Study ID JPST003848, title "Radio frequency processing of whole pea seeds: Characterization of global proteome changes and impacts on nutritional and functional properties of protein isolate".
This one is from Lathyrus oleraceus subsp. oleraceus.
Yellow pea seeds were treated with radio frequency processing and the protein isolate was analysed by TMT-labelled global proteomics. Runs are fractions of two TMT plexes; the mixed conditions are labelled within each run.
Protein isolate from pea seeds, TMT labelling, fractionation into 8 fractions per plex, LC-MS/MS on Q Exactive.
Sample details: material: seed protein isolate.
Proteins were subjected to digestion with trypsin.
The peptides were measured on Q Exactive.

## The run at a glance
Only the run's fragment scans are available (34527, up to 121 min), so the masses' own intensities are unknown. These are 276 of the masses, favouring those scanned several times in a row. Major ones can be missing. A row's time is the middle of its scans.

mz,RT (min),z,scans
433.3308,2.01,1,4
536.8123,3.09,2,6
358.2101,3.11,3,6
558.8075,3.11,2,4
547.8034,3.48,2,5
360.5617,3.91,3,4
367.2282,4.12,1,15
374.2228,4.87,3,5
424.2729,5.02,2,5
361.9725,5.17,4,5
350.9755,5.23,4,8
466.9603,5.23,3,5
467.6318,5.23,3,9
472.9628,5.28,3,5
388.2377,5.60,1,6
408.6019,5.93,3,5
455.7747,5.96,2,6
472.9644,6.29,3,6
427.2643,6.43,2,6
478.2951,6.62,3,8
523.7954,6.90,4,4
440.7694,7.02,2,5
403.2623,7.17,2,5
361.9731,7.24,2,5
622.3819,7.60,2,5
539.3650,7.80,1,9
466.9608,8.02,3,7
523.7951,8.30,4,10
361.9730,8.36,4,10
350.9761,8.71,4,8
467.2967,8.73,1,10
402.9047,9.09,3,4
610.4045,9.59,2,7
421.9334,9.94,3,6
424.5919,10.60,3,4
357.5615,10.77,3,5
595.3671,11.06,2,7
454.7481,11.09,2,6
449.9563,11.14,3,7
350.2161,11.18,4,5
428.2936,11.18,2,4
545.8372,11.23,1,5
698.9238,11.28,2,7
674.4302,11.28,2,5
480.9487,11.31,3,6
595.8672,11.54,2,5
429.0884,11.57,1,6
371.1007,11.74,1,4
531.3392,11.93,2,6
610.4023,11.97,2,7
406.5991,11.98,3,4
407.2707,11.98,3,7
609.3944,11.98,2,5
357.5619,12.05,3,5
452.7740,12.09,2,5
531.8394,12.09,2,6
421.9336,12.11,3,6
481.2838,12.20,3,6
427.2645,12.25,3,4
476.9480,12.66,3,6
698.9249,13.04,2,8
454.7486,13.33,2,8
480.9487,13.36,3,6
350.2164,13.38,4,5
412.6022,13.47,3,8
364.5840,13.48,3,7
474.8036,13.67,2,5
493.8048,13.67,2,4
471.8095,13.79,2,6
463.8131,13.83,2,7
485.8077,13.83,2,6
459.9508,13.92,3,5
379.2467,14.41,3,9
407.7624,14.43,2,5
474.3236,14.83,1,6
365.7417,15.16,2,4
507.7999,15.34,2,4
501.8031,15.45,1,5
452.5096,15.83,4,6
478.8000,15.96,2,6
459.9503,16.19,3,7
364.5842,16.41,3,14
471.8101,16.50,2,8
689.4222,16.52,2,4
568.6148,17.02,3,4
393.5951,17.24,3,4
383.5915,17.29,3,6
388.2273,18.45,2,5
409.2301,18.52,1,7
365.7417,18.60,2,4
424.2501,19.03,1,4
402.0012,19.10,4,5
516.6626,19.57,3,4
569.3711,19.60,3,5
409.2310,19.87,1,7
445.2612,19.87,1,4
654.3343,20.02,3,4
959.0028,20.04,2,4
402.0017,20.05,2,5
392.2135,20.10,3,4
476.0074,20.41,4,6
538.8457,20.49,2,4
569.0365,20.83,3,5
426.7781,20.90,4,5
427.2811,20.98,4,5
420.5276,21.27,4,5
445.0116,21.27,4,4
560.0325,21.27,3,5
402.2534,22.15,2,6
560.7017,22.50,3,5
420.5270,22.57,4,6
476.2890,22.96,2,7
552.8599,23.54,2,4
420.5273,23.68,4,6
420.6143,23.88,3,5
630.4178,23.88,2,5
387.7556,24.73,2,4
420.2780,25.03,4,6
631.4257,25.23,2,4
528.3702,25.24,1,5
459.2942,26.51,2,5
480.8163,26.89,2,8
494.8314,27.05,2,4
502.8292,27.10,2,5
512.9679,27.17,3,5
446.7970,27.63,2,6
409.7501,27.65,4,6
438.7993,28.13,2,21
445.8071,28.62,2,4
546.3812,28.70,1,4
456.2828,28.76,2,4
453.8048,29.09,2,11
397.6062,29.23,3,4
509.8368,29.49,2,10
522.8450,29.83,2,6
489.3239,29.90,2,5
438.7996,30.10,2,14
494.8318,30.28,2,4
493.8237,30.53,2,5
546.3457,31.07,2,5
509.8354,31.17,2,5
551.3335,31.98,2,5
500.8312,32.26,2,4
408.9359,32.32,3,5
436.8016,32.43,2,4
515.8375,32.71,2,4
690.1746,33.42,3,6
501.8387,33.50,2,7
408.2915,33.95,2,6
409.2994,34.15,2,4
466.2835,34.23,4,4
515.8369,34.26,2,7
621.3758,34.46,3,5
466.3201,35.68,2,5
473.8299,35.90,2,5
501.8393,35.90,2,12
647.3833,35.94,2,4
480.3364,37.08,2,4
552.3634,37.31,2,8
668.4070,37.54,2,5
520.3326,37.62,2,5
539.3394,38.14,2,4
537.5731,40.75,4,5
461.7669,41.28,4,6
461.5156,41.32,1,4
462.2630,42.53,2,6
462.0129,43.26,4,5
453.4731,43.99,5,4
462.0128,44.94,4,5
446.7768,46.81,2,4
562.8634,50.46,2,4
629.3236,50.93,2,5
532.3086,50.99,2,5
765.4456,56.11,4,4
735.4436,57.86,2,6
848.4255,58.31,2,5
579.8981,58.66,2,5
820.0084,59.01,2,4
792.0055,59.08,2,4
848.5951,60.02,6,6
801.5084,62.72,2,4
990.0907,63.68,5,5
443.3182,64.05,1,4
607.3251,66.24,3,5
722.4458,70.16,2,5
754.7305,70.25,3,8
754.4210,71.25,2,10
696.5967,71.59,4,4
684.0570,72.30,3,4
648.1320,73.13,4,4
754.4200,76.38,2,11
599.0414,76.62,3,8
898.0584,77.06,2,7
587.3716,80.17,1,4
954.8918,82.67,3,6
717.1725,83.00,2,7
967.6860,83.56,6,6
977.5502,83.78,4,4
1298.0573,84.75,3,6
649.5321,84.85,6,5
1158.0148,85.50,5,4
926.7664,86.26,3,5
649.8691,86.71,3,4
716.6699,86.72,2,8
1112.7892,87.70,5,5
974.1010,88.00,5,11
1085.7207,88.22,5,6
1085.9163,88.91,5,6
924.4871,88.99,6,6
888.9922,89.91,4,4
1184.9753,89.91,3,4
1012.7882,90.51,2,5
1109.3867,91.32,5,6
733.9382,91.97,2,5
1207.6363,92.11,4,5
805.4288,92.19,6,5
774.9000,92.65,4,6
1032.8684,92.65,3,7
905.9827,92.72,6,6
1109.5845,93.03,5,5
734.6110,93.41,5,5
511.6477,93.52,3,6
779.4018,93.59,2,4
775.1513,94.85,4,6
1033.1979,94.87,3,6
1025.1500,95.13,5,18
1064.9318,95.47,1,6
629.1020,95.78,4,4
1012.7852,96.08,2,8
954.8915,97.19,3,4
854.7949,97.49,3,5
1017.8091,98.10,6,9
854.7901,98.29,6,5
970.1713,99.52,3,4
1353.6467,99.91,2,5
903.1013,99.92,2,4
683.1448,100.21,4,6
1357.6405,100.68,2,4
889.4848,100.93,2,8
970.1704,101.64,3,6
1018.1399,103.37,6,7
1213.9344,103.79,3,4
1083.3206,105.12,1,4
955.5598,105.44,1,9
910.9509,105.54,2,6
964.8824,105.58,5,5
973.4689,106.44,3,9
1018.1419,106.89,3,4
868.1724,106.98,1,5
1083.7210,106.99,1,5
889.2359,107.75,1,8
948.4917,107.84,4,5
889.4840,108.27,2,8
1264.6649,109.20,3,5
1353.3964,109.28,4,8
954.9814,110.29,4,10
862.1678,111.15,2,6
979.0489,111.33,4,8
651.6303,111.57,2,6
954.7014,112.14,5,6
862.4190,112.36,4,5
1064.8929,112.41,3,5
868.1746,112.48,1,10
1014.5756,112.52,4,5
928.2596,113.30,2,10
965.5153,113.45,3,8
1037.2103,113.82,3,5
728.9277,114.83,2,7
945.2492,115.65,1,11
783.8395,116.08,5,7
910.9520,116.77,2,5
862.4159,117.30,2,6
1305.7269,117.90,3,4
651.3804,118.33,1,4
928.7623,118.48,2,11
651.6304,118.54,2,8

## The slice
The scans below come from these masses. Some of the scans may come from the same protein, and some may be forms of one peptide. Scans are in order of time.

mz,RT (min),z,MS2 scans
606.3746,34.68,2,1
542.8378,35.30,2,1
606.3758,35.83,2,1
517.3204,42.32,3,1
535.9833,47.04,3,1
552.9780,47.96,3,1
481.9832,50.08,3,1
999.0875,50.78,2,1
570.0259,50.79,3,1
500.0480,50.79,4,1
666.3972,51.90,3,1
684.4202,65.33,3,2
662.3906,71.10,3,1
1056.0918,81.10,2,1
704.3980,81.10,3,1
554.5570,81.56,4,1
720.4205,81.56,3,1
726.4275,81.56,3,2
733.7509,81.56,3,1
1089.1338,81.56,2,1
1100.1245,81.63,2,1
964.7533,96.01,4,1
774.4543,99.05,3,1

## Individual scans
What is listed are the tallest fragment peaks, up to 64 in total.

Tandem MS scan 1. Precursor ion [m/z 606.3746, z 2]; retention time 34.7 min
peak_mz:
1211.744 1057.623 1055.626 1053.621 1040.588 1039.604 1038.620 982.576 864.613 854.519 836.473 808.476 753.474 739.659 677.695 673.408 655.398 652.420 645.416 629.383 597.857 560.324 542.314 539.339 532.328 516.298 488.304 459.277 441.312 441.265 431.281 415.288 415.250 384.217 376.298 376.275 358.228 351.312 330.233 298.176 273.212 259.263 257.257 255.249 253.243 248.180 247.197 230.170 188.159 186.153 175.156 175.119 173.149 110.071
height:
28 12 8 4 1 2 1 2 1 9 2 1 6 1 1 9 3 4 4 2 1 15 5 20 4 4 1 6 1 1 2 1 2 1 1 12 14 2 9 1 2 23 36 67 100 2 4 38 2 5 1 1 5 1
Fragment matches: y1 +K(tmt) 376.275; y2 +Y 539.339; y3 +I 652.420; y4 +T 753.474; y6++ +AG 441.265; b3 +(tmt)-TAG 459.277; b4 +T 560.324; b5 +I 673.408; b6 +Y 836.473; b4-H2O 542.314; b5-H2O 655.398; a3 431.281; a4 532.328; a5 645.416; a6 808.476; precursor-NH3++ 597.857; precursor 1211.744; intact tag 230.170
ID: (tmt)-TAGTIYK(tmt), 95%

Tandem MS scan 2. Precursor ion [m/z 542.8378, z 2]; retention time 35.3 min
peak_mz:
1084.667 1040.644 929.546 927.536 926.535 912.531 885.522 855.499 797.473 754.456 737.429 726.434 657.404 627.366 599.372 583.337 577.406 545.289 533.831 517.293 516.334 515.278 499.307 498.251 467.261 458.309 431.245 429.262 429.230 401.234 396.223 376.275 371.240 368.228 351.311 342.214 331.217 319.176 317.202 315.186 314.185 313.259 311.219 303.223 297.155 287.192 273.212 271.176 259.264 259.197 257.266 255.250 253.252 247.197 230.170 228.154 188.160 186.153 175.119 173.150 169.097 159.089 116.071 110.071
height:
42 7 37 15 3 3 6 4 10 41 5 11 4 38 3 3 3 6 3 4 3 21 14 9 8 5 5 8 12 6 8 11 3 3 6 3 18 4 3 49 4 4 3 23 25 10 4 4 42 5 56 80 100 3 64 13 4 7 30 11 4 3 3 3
Fragment matches: y1 +R 175.119; y4 +VAL 458.309; y6 +AQ 657.404; y7 +P 754.456; b1 +(tmt)-T 331.217; b3 +PA 499.307; b4 +Q 627.366; b5 +V 726.434; b6 +A 797.473; y2-NH3 271.176; y3-NH3 342.214; y7-NH3 737.429; a1 303.223; a4 599.372; precursor-H2O++ 533.831; precursor 1084.667; internal PAQ 297.155; internal PAQV 396.223; internal PAQVA 467.261; intact tag 230.170
ID: (tmt)-TPAQVALR, 99%

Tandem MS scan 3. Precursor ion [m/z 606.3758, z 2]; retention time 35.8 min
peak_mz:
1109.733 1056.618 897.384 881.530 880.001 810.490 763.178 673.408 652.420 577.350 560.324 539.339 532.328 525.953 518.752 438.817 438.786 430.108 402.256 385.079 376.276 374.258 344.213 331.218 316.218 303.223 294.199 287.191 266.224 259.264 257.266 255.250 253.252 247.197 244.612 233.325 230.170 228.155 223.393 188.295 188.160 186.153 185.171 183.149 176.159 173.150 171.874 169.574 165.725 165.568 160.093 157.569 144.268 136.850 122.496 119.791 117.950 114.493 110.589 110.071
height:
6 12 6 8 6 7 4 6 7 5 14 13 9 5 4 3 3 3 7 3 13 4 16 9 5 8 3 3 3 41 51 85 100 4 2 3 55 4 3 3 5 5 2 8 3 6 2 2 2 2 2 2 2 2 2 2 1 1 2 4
The same precursor as scan 1. Shared peaks include that scan's b4, b5, y1, y2 and y3.
Fragment matches: y1 +K(tmt) 376.276; y2 +Y 539.339; y3 +I 652.420; y5 +GT 810.490; y6 +A 881.530; b1 +(tmt)-T 331.218; b2 +A 402.256; b4 +GT 560.324; b5 +I 673.408; a1 303.223; a2 374.258; a4 532.328; intact tag 230.170
ID: (tmt)-TAGTIYK(tmt), 95%

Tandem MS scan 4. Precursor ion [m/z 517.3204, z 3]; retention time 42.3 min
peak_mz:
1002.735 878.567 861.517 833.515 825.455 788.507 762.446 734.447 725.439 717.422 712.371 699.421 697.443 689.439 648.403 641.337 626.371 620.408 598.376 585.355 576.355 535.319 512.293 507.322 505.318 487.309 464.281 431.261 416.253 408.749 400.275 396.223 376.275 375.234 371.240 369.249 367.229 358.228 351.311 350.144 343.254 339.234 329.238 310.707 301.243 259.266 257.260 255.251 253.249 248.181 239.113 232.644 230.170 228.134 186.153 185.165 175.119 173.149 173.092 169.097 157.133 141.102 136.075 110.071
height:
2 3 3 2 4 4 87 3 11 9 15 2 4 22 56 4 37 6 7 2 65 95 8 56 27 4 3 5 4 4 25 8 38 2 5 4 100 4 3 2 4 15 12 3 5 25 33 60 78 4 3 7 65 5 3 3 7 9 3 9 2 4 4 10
Fragment matches: y1 +K(tmt) 376.275; y2 +E 505.318; y3 +A 576.355; y4 +I 689.439; y5 +V 788.507; b1 +(tmt)-H 367.229; b2 +P 464.281; b2++ 232.644; b3 +A 535.319; b4 +L 648.403; b5 +N 762.446; b6 +V 861.517; b6++ 431.261; y2-H2O 487.309; a1 339.234; a3 507.322; a4 620.408; a5 734.447; a6 833.515; internal PA-CO 141.102; internal PA 169.097; internal LN 228.134; internal PALN 396.223; imm(H) 110.071; intact tag 230.170
ID: (tmt)-HPALNVIAEK(tmt), 99%

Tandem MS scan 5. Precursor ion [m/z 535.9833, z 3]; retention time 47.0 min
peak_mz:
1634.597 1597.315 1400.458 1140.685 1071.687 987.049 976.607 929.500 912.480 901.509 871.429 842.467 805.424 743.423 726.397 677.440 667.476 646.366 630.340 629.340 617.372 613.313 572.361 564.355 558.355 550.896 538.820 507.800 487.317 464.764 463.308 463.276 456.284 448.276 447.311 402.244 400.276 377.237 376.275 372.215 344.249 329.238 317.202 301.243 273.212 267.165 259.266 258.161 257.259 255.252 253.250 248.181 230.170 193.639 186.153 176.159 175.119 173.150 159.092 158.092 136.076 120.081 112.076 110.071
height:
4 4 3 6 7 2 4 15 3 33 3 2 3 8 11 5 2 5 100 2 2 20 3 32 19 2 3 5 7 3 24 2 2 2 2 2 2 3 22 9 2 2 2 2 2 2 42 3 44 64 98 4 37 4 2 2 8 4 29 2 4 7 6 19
Fragment matches: y1 +K(tmt) 376.275; y2 +S 463.308; y3 +T 564.355; y4 +I 677.440; y6 +LW 976.607; b1++ +(tmt)-R 193.639; b2++ +E 258.161; b3 +D 630.340; b4 +L 743.423; b4++ 372.215; b5 +W 929.500; b3-NH3 613.313; b4-NH3 726.397; b5-NH3 912.480; a2 487.317; a5 901.509; imm(W) 159.092; intact tag 230.170
ID: (tmt)-REDLWITSK(tmt), 99%

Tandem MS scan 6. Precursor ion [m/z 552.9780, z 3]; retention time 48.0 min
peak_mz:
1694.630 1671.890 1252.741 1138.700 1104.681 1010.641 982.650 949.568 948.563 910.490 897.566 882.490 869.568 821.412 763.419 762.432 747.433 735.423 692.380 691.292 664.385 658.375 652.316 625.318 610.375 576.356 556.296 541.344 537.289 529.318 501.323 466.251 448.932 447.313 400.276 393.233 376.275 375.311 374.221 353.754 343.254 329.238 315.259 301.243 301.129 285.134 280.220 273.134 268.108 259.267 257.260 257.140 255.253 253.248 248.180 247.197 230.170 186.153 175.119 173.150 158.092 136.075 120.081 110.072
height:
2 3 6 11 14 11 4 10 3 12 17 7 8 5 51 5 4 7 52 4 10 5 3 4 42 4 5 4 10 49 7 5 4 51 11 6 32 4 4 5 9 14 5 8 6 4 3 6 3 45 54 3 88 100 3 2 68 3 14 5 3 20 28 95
Fragment matches: y1 +K(tmt) 376.275; y2 +A 447.313; y3 +Y 610.375; y4 +H 747.433; y4++ 374.221; b1 +(tmt)-V 329.238; b2 +A 400.276; b3 +E 529.318; b4 +Y 692.380; b5 +A 763.419; b6 +F 910.490; y7-NH3++ 556.296; a1 301.243; a3 501.323; a4 664.385; a5 735.423; a6 882.490; internal FH-CO 257.140; internal HY-CO 273.134; internal FH 285.134; internal HY 301.129; imm(H) 110.072; imm(F) 120.081; imm(Y) 136.075; intact tag 230.170
ID: (tmt)-VAEYAFHYAK(tmt), 99%

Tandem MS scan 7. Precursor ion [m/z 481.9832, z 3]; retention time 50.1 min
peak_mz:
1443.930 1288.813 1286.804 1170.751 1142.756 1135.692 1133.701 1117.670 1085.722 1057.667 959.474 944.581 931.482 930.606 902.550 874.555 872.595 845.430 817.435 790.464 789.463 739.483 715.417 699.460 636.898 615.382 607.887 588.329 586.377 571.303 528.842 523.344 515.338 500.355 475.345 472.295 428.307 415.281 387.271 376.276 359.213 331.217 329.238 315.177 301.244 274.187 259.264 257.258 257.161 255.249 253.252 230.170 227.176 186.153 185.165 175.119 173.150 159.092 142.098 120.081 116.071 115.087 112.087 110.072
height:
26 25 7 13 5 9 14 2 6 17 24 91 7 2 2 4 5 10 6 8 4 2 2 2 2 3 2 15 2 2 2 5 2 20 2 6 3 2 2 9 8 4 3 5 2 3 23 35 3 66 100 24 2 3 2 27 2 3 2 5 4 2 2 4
Fragment matches: y1 +R 175.119; y2 +V 274.187; y3 +L 387.271; y4 +I 500.355; y5 +D 615.382; y7 +IK(tmt) 1085.722; b1 +(tmt)-E 359.213; b2 +I 472.295; b3++ +K(tmt) 415.281; b4 +D 944.581; b5 +I 1057.667; b6 +L 1170.751; y2-NH3 257.161; a1 331.217; a6 1142.756; precursor 1443.930; internal IK(tmt)D 586.377; internal IK(tmt)DI 699.460; imm(R-NH3) 112.087; intact tag 230.170
ID: (tmt)-EIK(tmt)DILVR, 99%

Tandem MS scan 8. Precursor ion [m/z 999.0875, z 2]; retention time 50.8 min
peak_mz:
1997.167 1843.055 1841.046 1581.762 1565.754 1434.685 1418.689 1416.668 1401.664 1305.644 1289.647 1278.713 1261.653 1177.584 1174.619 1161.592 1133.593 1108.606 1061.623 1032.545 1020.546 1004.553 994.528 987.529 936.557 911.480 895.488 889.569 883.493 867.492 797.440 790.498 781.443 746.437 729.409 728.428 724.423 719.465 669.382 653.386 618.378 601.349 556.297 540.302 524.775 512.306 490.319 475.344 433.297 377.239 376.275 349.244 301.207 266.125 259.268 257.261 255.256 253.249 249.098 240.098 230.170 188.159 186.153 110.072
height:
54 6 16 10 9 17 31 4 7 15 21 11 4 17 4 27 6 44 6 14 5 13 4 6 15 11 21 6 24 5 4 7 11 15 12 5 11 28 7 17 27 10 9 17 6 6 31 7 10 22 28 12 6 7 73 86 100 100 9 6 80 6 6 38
Fragment matches: y1 +K(tmt) 376.275; y2 +V 475.344; y4 +PF 719.465; y5 +A 790.498; y6 +V 889.569; y8 +GD 1061.623; b1 +(tmt)-A 301.207; b4 +YK(tmt)D 936.557; b6 +GD 1108.606; b8 +VA 1278.713; precursor 1997.167; intact tag 230.170
ID: (tmt)-AYK(tmt)DGDVAPFVK(tmt), 90%

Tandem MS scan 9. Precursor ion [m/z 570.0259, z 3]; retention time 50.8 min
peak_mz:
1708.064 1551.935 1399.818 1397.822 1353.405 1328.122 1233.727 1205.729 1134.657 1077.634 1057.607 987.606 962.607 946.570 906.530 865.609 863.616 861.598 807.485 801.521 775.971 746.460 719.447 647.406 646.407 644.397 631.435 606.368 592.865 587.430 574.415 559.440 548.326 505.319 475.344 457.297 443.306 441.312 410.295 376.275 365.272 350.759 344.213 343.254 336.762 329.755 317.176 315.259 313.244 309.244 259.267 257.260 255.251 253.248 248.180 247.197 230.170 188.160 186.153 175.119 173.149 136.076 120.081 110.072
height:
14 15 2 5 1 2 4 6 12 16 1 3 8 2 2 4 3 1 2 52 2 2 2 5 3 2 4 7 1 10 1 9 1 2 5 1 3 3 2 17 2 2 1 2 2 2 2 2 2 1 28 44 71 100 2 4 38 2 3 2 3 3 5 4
Fragment matches: y1 +K(tmt) 376.275; y2 +V 475.344; y3 +V 574.415; y4 +G 631.435; y5 +D 746.460; b1 +(tmt)-K(tmt) 587.430; b2++ +L 350.759; b4 +FD 962.607; b5 +D 1077.634; b6 +G 1134.657; b7 +V 1233.727; a7 1205.729; precursor 1708.064; imm(F) 120.081; intact tag 230.170
ID: (tmt)-K(tmt)LFDDGVVK(tmt), 99%

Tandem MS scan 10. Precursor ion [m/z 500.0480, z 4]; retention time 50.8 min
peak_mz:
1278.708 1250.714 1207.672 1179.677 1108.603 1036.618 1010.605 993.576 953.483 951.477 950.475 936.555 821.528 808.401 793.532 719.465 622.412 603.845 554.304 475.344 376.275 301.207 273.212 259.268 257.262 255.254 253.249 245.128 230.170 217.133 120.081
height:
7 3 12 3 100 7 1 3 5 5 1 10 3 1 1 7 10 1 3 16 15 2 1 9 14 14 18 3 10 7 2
The same neutral mass as scan 8, in a different charge state and at about the same time. Recurring here: that scan's b1, b4, b6, b8, y1, y2 and y4.
Fragment matches: y1 +K(tmt) 376.275; y2 +V 475.344; y3 +F 622.412; y4 +P 719.465; b1 +(tmt)-A 301.207; b3 +YK(tmt) 821.528; b4 +D 936.555; b5 +G 993.576; b6 +D 1108.603; b7 +V 1207.672; b8 +A 1278.708; a1 273.212; a3 793.532; a7 1179.677; a8 1250.714; internal PF-CO 217.133; internal PF 245.128; imm(F) 120.081; intact tag 230.170
ID: (tmt)-AYK(tmt)DGDVAPFVK(tmt), 99%

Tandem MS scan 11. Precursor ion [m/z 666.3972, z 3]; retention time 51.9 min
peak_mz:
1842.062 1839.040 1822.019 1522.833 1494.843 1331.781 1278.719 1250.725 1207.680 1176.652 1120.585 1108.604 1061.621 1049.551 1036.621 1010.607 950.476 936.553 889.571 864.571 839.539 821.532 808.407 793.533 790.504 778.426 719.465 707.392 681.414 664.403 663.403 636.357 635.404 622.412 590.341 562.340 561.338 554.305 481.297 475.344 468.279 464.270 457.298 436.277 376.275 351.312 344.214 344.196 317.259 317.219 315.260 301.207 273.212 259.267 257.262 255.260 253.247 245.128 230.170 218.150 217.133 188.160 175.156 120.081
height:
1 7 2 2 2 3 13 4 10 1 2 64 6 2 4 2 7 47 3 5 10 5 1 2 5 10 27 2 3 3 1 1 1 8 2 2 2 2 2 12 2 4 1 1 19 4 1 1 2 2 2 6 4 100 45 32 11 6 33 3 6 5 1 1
The same neutral mass as scan 10, in a different charge state. Shared peaks include scan 10's b4, b6, b7, b8, y1, y2, y3 and y4.
Fragment matches: y1 +K(tmt) 376.275; y2 +V 475.344; y3 +F 622.412; y4 +P 719.465; y5 +A 790.504; y6 +V 889.571; y8 +GD 1061.621; y9 +D 1176.652; b1 +(tmt)-A 301.207; b2 +Y 464.270; b3 +K(tmt) 821.532; b4 +D 936.553; b6 +GD 1108.604; b7 +V 1207.680; b8 +A 1278.719; b10 +PF 1522.833; a1 273.212; a2 436.277; a3 793.533; a10 1494.843; internal PF-CO 217.133; internal PF 245.128; internal PFV 344.196; internal YK(tmt)D 636.357; imm(F) 120.081; intact tag 230.170
ID: (tmt)-AYK(tmt)DGDVAPFVK(tmt), 99%

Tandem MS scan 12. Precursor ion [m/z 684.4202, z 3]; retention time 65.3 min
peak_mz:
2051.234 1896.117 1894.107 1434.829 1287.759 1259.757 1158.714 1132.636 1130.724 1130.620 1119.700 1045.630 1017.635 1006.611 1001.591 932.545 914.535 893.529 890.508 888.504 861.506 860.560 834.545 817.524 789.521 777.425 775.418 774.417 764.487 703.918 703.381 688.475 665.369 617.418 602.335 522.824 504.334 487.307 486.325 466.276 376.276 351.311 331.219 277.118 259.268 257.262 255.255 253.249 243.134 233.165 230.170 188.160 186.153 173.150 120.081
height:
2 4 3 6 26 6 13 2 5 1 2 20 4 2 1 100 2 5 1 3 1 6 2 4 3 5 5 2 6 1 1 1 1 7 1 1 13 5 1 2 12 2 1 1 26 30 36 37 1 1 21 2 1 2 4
Fragment matches: y1 +K(tmt) 376.276; y2 +Q 504.334; y3 +I 617.418; y4 +F 764.487; y5 +E 893.529; y6 +I 1006.611; y7 +I 1119.700; b1 +(tmt)-T 331.219; b2 +K(tmt) 688.475; b3 +E 817.524; b4 +D 932.545; b5 +I 1045.630; b6 +I 1158.714; b7 +E 1287.759; b8 +F 1434.829; y2-H2O 486.325; y2-NH3 487.307; b4-H2O 914.535; a3 789.521; a5 1017.635; a6 1130.724; a7 1259.757; precursor 2051.234; internal IE 243.134; internal EF 277.118; internal K(tmt)ED 602.335; imm(F) 120.081; intact tag 230.170
ID: (tmt)-TK(tmt)EDIIEFIQK(tmt), 99%

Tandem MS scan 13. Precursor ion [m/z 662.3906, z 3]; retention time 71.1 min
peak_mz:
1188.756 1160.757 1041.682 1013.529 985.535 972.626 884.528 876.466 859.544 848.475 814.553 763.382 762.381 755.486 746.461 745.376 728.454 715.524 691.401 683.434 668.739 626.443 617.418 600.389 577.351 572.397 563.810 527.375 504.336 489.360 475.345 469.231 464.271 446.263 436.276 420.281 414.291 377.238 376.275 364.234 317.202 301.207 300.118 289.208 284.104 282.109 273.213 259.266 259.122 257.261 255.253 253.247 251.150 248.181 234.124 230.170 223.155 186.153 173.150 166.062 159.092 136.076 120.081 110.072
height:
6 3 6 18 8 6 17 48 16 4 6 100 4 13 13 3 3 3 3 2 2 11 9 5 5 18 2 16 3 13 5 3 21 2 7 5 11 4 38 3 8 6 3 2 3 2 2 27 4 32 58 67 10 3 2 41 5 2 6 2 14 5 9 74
Fragment matches: y1 +K(tmt) 376.275; y2 +L 489.360; y3 +Q 617.418; y4 +E 746.461; y5 +L 859.544; y6 +L 972.626; b1 +(tmt)-S 317.202; b2 +F 464.271; b5 +PSD 763.382; b6 +L 876.466; b7 +H 1013.529; b8++ +L 563.810; y3-NH3 600.389; y4-H2O 728.454; b2-H2O 446.263; b5-H2O 745.376; a1 289.208; a2 436.276; a6 848.475; a7 985.535; internal LH-CO 223.155; internal LH 251.150; internal PSD-H2O 282.109; internal PSD 300.118; internal LHL 364.234; imm(H) 110.072; imm(F) 120.081; intact tag 230.170
ID: (tmt)-SFPSDLHLLEQLK(tmt), 99%

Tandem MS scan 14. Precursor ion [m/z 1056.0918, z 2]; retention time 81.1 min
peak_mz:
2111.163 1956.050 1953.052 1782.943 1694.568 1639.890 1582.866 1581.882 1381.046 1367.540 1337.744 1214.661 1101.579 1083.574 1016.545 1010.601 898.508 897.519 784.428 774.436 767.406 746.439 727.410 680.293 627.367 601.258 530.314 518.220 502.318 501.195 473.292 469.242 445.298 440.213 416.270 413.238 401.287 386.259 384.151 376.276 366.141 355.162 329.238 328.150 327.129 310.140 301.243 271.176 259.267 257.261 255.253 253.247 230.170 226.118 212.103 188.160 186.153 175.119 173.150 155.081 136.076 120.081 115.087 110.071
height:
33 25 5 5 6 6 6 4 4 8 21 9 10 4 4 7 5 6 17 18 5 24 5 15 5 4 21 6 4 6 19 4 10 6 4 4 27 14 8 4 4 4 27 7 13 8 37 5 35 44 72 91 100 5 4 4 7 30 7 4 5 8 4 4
Fragment matches: y1 +R 175.119; y3 +LL 401.287; y7 727.410; y8 +G 784.428; y9 +L 897.519; y10 +I 1010.601; y13 +PTE 1337.744; y18 1782.943; b1 +(tmt)-V 329.238; b2 +G 386.259; b3 +S 473.292; b4 +G 530.314; b5 +P 627.367; b6 +F 774.436; b9 +PTE 1101.579; b10 +I 1214.661; y2-NH3 271.176; y8-NH3 767.406; b9-H2O 1083.574; a1 301.243; a3 445.298; a4 502.318; a6 746.439; precursor 2111.163; internal GPG 212.103; internal PTE-H2O 310.140; internal PGGD 327.129; internal PTE 328.150; internal EILG 413.238; internal PGGDL 440.213; imm(F) 120.081; intact tag 230.170
ID: (tmt)-VGSGPFPTEILGPGGDLLR, 99%

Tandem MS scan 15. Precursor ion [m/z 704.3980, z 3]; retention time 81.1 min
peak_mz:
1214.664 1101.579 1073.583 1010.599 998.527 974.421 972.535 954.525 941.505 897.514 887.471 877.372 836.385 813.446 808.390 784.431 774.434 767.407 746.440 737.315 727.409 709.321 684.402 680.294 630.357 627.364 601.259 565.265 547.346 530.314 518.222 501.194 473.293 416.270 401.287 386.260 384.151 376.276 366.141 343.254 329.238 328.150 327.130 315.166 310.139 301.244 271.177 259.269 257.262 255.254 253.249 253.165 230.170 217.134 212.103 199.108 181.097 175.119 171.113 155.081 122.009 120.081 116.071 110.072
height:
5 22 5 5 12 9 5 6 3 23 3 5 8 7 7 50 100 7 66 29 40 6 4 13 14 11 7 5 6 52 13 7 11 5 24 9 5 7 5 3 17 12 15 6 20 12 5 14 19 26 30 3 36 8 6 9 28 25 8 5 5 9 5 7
Same neutral mass as scan 14, at another charge and at about the same time. Recurring here: scan 14's b9, b10, y1, y3, y7, y8, y9 and y10.
Fragment matches: y1 +R 175.119; y3 +LL 401.287; y6 +GGD 630.357; y7 +P 727.409; y8 +G 784.431; y9 +L 897.514; y10 +I 1010.599; b1 +(tmt)-V 329.238; b2 +G 386.260; b3 +S 473.293; b4 +G 530.314; b5 +P 627.364; b6 +F 774.434; b8 +PT 972.535; b9 +E 1101.579; b10 +I 1214.664; y2-NH3 271.177; y8-NH3 767.407; b8-H2O 954.525; a1 301.244; a6 746.440; a9 1073.583; internal GP 155.081; internal LG 171.113; internal PT-H2O 181.097; internal PT 199.108; internal GPG 212.103; internal PTE-H2O 310.139; internal PGGD 327.130; internal PTE 328.150; imm(F) 120.081; intact tag 230.170
ID: (tmt)-VGSGPFPTEILGPGGDLLR, 99%

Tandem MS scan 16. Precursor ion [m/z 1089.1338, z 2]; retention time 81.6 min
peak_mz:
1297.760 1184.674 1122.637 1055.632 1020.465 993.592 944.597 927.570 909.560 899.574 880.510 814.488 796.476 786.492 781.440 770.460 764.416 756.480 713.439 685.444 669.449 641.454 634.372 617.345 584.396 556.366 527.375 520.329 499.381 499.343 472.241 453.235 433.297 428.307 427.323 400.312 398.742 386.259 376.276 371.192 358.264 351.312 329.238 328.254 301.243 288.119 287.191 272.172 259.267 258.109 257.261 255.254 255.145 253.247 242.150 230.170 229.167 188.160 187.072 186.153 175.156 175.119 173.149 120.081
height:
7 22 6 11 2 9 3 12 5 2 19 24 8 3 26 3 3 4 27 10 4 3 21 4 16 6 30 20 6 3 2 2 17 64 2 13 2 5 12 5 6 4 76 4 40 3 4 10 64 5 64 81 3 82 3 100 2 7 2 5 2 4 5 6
Fragment matches: y1 +K(tmt) 376.276; y2 +G 433.297; y3 +S 520.329; y4 +N 634.372; y5 +F 781.440; y6 +V 880.510; y7 +I 993.592; y8 +E 1122.637; b1 +(tmt)-V 329.238; b2 +V 428.307; b3 +V 527.375; b4 +G 584.396; b5 +E 713.439; b6 +T 814.488; b7 +L 927.570; b8 +Q 1055.632; b9 +E 1184.674; b10 +I 1297.760; y1-H2O 358.264; y4-NH3 617.345; y5-NH3 764.416; b6-H2O 796.476; b7-H2O 909.560; a1 301.243; a2 400.312; a3 499.381; a5 685.444; a6 786.492; a7 899.574; internal GE 187.072; internal LQ 242.150; internal QE 258.109; internal GET 288.119; internal LQE 371.192; internal ETLQ 472.241; imm(F) 120.081; intact tag 230.170
ID: (tmt)-VVVGETLQEIVFNSGK(tmt), 99%

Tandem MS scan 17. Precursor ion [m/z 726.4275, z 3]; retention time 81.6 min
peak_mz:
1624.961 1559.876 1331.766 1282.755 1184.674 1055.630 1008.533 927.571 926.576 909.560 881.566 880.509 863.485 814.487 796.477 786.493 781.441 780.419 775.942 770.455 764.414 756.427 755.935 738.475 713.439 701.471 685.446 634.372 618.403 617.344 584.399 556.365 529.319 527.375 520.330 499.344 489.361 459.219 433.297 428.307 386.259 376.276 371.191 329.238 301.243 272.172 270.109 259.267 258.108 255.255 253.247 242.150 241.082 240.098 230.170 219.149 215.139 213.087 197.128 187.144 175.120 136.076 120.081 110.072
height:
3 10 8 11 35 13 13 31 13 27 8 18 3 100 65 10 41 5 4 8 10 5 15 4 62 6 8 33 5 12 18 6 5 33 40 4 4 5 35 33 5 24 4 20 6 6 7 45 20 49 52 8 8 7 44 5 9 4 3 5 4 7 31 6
The same neutral mass as scan 16, in a different charge state and at about the same time. Recurring here: scan 16's b8, b9, y1, y2, y3, y4, y5 and y6.
Fragment matches: y1 +K(tmt) 376.276; y2 +G 433.297; y3 +S 520.330; y4 +N 634.372; y5 +F 781.441; y6 +V 880.509; b1 +(tmt)-V 329.238; b2 +V 428.307; b3 +V 527.375; b4 +G 584.399; b5 +E 713.439; b6 +T 814.487; b7 +L 927.571; b8 +Q 1055.630; b9 +E 1184.674; y4-NH3 617.344; y5-NH3 764.414; y6-NH3 863.485; b6-H2O 796.477; b7-H2O 909.560; a1 301.243; a5 685.446; a6 786.493; internal TL-CO 187.144; internal TL-H2O 197.128; internal TL 215.139; internal QE-H2O 240.098; internal LQ 242.150; internal QE 258.108; internal LQE 371.191; imm(F) 120.081; intact tag 230.170
ID: (tmt)-VVVGETLQEIVFNSGK(tmt), 99%

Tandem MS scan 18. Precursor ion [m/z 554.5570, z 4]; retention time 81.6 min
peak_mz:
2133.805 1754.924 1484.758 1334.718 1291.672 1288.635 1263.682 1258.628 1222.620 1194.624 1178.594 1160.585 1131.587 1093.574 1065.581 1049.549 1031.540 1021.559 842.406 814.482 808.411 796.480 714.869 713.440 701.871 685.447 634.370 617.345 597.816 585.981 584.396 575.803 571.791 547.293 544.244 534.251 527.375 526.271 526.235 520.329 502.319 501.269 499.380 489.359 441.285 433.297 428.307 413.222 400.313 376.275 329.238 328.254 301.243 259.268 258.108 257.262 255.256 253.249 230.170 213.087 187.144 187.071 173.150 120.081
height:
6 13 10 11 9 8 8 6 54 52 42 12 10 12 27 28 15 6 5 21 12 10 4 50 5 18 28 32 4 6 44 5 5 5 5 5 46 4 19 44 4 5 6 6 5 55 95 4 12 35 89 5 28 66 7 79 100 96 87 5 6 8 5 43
Against scan 17, this peptide measures about 37.94 Da heavier. The peaks in common include scan 17's b3, b4, b5, b6, y1, y2, y3 and y4. Shifted by that mass: that scan's b9 to 1222.620.
Fragment matches: y1 +K(tmt) 376.275; y2 +G 433.297; y3 +S 520.329; y4 +N 634.370; y8 1160.585; y9 +Q 1288.635; b1 +(tmt)-V 329.238; b2 +V 428.307; b3 +V 527.375; b4 +G 584.396; b5 +E 713.440; b6 +T 814.482; b9 +LQE(ca) 1222.620; y3-H2O 502.319; y4-NH3 617.345; y8-H2O++ 571.791; y11-H2O 1484.758; b6-H2O 796.480; a1 301.243; a2 400.313; a3 499.380; a5 685.447; a9 1194.624; internal GE 187.071; imm(F) 120.081; intact tag 230.170
ID: (tmt)-VVVGETLQEIVFNSGK(tmt) plus a calcium ion in place of two protons (+37.947 Da), site not determined, 90%

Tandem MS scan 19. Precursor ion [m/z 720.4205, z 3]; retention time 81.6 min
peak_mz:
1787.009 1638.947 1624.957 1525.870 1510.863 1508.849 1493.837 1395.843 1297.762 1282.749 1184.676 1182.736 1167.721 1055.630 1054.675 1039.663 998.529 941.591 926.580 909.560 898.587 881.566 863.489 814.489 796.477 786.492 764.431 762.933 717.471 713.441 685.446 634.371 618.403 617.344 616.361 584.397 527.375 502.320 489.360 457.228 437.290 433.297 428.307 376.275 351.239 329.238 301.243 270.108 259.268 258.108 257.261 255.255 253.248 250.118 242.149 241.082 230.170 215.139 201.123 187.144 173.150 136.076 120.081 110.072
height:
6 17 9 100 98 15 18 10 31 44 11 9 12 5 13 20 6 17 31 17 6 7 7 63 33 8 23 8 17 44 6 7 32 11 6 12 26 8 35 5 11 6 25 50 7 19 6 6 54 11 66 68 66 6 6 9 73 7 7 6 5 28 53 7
Fragment matches: y1 +K(tmt) 376.275; y2 +G 433.297; y3 +S(-h2o) 502.320; y4 +N 616.361; b1 +(tmt)-V 329.238; b2 +V 428.307; b3 +V 527.375; b4 +G 584.397; b5 +E 713.441; b6 +T 814.489; b8 +LQ 1055.630; b9 +E 1184.676; b10 +I 1297.762; b6-H2O 796.477; b7-H2O 909.560; b12-H2O 1525.870; a1 301.243; a5 685.446; a6 786.492; imm(F) 120.081; intact tag 230.170
ID: (tmt)-VVVGETLQEIVFNS(-h2o)GK(tmt), 35%

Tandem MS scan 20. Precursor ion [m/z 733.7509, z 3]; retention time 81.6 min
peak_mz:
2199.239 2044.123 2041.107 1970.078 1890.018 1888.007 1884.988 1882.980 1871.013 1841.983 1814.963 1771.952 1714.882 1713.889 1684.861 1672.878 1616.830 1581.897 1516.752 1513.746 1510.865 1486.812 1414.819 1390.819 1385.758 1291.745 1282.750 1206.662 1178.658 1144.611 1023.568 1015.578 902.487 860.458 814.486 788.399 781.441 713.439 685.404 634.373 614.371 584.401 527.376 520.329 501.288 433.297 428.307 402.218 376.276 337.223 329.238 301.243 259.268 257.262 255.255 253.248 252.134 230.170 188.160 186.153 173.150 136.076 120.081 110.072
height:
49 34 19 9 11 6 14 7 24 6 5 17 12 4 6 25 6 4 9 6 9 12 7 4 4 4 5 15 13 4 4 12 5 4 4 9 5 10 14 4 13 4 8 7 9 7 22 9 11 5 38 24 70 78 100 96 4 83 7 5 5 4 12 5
Compared with scan 17, this peptide measures about 21.97 Da heavier. The peaks in common include that scan's b4, b5, b6, y1, y2, y3, y4 and y5. Shifted by that mass: scan 17's b9 to 1206.662.
Fragment matches: y1 +K(tmt) 376.276; y2 +G 433.297; y3 +S 520.329; y4 +N 634.373; y5 +F 781.441; y8 +E(na)IV 1144.611; y10 +LQ 1385.758; y11 +T 1486.812; y13 +GE 1672.878; y14 +V 1771.952; y15 +V 1871.013; b1 +(tmt)-V 329.238; b2 +V 428.307; b3 +V 527.376; b4 +G 584.401; b5 +E 713.439; b6 +T 814.486; b9 +LQE(na) 1206.662; a1 301.243; a9 1178.658; precursor 2199.239; imm(F) 120.081; intact tag 230.170
ID: (tmt)-VVVGETLQEIVFNSGK(tmt) + a sodium ion in place of a proton (+21.982 Da) (site open), 90%

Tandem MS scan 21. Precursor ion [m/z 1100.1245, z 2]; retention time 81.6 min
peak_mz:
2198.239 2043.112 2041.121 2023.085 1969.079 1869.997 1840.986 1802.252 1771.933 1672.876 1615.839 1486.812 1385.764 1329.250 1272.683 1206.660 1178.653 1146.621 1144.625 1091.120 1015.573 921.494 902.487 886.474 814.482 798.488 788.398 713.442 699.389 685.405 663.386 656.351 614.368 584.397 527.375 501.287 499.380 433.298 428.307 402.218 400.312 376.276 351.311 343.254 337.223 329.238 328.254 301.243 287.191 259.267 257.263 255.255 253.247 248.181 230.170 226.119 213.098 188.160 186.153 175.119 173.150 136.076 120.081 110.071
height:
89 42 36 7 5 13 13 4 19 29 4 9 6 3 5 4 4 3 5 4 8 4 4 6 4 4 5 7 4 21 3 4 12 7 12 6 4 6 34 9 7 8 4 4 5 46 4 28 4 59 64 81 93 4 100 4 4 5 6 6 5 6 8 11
Same neutral mass and time as scan 20, whose b6, b9, y2, y8, y10, y11, y13 and y14 are here too. So it is probably the same peptide, although on its own this scan gives no match.
Fragment matches: none made
ID: unknown

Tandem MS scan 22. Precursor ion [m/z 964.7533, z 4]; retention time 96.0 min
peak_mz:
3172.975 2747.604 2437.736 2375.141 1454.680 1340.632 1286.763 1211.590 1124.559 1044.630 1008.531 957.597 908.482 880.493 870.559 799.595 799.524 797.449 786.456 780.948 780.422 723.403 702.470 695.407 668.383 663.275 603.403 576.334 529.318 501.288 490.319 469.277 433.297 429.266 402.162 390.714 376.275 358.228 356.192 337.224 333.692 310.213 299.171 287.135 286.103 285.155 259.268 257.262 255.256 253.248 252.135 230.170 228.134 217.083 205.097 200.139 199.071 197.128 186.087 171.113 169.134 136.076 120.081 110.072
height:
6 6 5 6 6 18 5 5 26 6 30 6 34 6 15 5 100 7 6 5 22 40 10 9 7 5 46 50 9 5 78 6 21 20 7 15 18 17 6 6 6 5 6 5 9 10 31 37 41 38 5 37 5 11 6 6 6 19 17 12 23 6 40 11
Fragment matches: y1 +K(tmt) 376.275; y2 +G 433.297; y3 +G 490.319; y4 +I 603.403; y5 +V 702.470; y6 +P 799.524; y7 +A 870.559; y8 +S 957.597; y9 +S 1044.630; y11 +LE 1286.763; b1 +(tmt)-Q 358.228; b2 +A 429.266; b3 +F 576.334; b4 +F 723.403; b5 +G 780.422; b6 +Q 908.482; b8 +TD 1124.559; b9 +S 1211.590; b10 +E 1340.632; b12 +GG 1454.680; a4 695.407; a6 880.493; internal PV-CO 169.134; internal AV 171.113; internal GQ 186.087; internal PV 197.128; internal TD-H2O 199.071; internal NI-CO 200.139; internal FG 205.097; internal TD 217.083; internal NI 228.134; internal NAV 285.155; internal GQT 287.135; internal ANI 299.171; internal PVI 310.213; internal NAVA 356.192; internal GQTD 402.162; imm(F) 120.081; intact tag 230.170
ID: (tmt)-QAFFGQTDSEGGFDTNAVAVANILESSAPVIGGK(tmt), 99%

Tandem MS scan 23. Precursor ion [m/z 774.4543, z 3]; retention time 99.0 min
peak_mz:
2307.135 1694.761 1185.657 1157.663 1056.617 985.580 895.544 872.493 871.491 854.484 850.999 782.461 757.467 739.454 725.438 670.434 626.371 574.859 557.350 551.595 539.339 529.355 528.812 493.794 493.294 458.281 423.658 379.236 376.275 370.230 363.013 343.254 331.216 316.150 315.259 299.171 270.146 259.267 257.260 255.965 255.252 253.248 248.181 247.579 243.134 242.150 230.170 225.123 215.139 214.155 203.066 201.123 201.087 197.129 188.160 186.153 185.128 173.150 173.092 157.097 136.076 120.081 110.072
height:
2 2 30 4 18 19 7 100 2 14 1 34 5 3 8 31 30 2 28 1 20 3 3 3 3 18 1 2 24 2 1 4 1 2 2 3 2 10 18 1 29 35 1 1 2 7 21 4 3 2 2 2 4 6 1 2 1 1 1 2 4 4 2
Fragment matches: y1 +K(tmt) 376.275; y2 +Y 539.339; y3 +S 626.371; y4 +V 725.438; y5 +G 782.461; y6 +L 895.544; b1 +(tmt)-L 343.254; b2 +D 458.281; b3 +V 557.350; b4 +L 670.434; b5 +S 757.467; b6 +D 872.493; b7 +L 985.580; b8 +A 1056.617; b9 +E 1185.657; b5-H2O 739.454; b6-H2O 854.484; a1 315.259; a3 529.355; a9 1157.663; internal GV 157.097; internal AE-CO 173.092; internal LA 185.128; internal AE 201.087; internal LS 201.123; internal SD 203.066; internal IQ-CO 214.155; internal EI-CO 215.139; internal EI-H2O 225.123; internal IQ 242.150; internal EI 243.134; internal QLG 299.171; internal LSD 316.150; imm(Y) 136.076; intact tag 230.170
ID: (tmt)-LDVLSDLAEIQLGVSYK(tmt), 99%

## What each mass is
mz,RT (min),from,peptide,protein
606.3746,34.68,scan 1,(tmt)-TAGTIYK(tmt),Ras- protein RABB1c (A0A9D5GZL6)
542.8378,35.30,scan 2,(tmt)-TPAQVALR,NADPH-dependent aldo-keto reductase (A0A9D4XF56)
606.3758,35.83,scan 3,(tmt)-TAGTIYK(tmt),Ras- protein RABB1c (A0A9D5GZL6)
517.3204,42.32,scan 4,(tmt)-HPALNVIAEK(tmt),NADPH-dependent aldo-keto reductase (A0A9D4XF56)
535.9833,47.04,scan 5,(tmt)-REDLWITSK(tmt),NADPH-dependent aldo-keto reductase (A0A9D4XF56)
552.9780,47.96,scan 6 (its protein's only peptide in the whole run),(tmt)-VAEYAFHYAK(tmt),Isocitrate dehydrogenase [NAD] catalytic subunit 5 (A0A9D4WP94) (rests on one peptide)
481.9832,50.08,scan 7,(tmt)-EIK(tmt)DILVR,40S ribosomal protein S16 (A0A9D4YMT2)
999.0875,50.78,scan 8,(tmt)-AYK(tmt)DGDVAPFVK(tmt),Protein disulfide-isomerase (A0A9D4WP68)
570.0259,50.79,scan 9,(tmt)-K(tmt)LFDDGVVK(tmt),NADPH-dependent aldo-keto reductase (A0A9D4XF56)
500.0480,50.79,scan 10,(tmt)-AYK(tmt)DGDVAPFVK(tmt),Protein disulfide-isomerase (A0A9D4WP68)
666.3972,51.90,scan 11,(tmt)-AYK(tmt)DGDVAPFVK(tmt),Protein disulfide-isomerase (A0A9D4WP68)
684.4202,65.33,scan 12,(tmt)-TK(tmt)EDIIEFIQK(tmt),Protein disulfide-isomerase (A0A9D4WP68)
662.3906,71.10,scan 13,(tmt)-SFPSDLHLLEQLK(tmt),PURA
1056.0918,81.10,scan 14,(tmt)-VGSGPFPTEILGPGGDLLR,PURA
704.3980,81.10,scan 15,(tmt)-VGSGPFPTEILGPGGDLLR,PURA
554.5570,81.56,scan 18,"(tmt)-VVVGETLQEIVFNSGK(tmt) and a calcium ion in place of two protons (+37.947 Da), position not fixed by the fragments",Protein disulfide-isomerase (A0A9D4WP68)
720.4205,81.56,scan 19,(tmt)-VVVGETLQEIVFNS(-h2o)GK(tmt) (only a guess),"Protein disulfide-isomerase (A0A9D4WP68), if the peptide is right"
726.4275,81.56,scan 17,(tmt)-VVVGETLQEIVFNSGK(tmt),Protein disulfide-isomerase (A0A9D4WP68)
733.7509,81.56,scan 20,"(tmt)-VVVGETLQEIVFNSGK(tmt) plus a sodium ion in place of a proton (+21.982 Da), site not determined",Protein disulfide-isomerase (A0A9D4WP68)
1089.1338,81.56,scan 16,(tmt)-VVVGETLQEIVFNSGK(tmt),Protein disulfide-isomerase (A0A9D4WP68)
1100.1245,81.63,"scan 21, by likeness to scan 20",(tmt)-VVVGETLQEIVFNSGK(tmt) with a sodium ion in place of a proton (+21.982 Da) (unlocalised),Protein disulfide-isomerase (A0A9D4WP68)
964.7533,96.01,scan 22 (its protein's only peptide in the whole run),(tmt)-QAFFGQTDSEGGFDTNAVAVANILESSAPVIGGK(tmt),PSBP (rests on one peptide)
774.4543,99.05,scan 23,(tmt)-LDVLSDLAEIQLGVSYK(tmt),PURA

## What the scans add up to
- Scans 2, 4, 5 and 9: 4 peptides of NADPH-dependent aldo-keto reductase (KIW84_043343, A0A9D4XF56). These scans cover residues 64-81, 224-233 and 237-244 of its 441 residues.
- Scans 8, 10, 11, 12, 16, 17, 18 and 20: 3 peptides of Protein disulfide-isomerase (KIW84_052612, A0A9D4WP68). These scans cover residues 354-365, 379-394 and 470-480 of its 510 residues. Scan 19 may belong here too.
- Scans 13, 14, 15 and 23: 3 peptides of Adenylosuccinate synthetase, chloroplastic (PURA, A0A9D5AYP6). These scans cover residues 334-352, 393-409 and 418-430 of its 486 residues.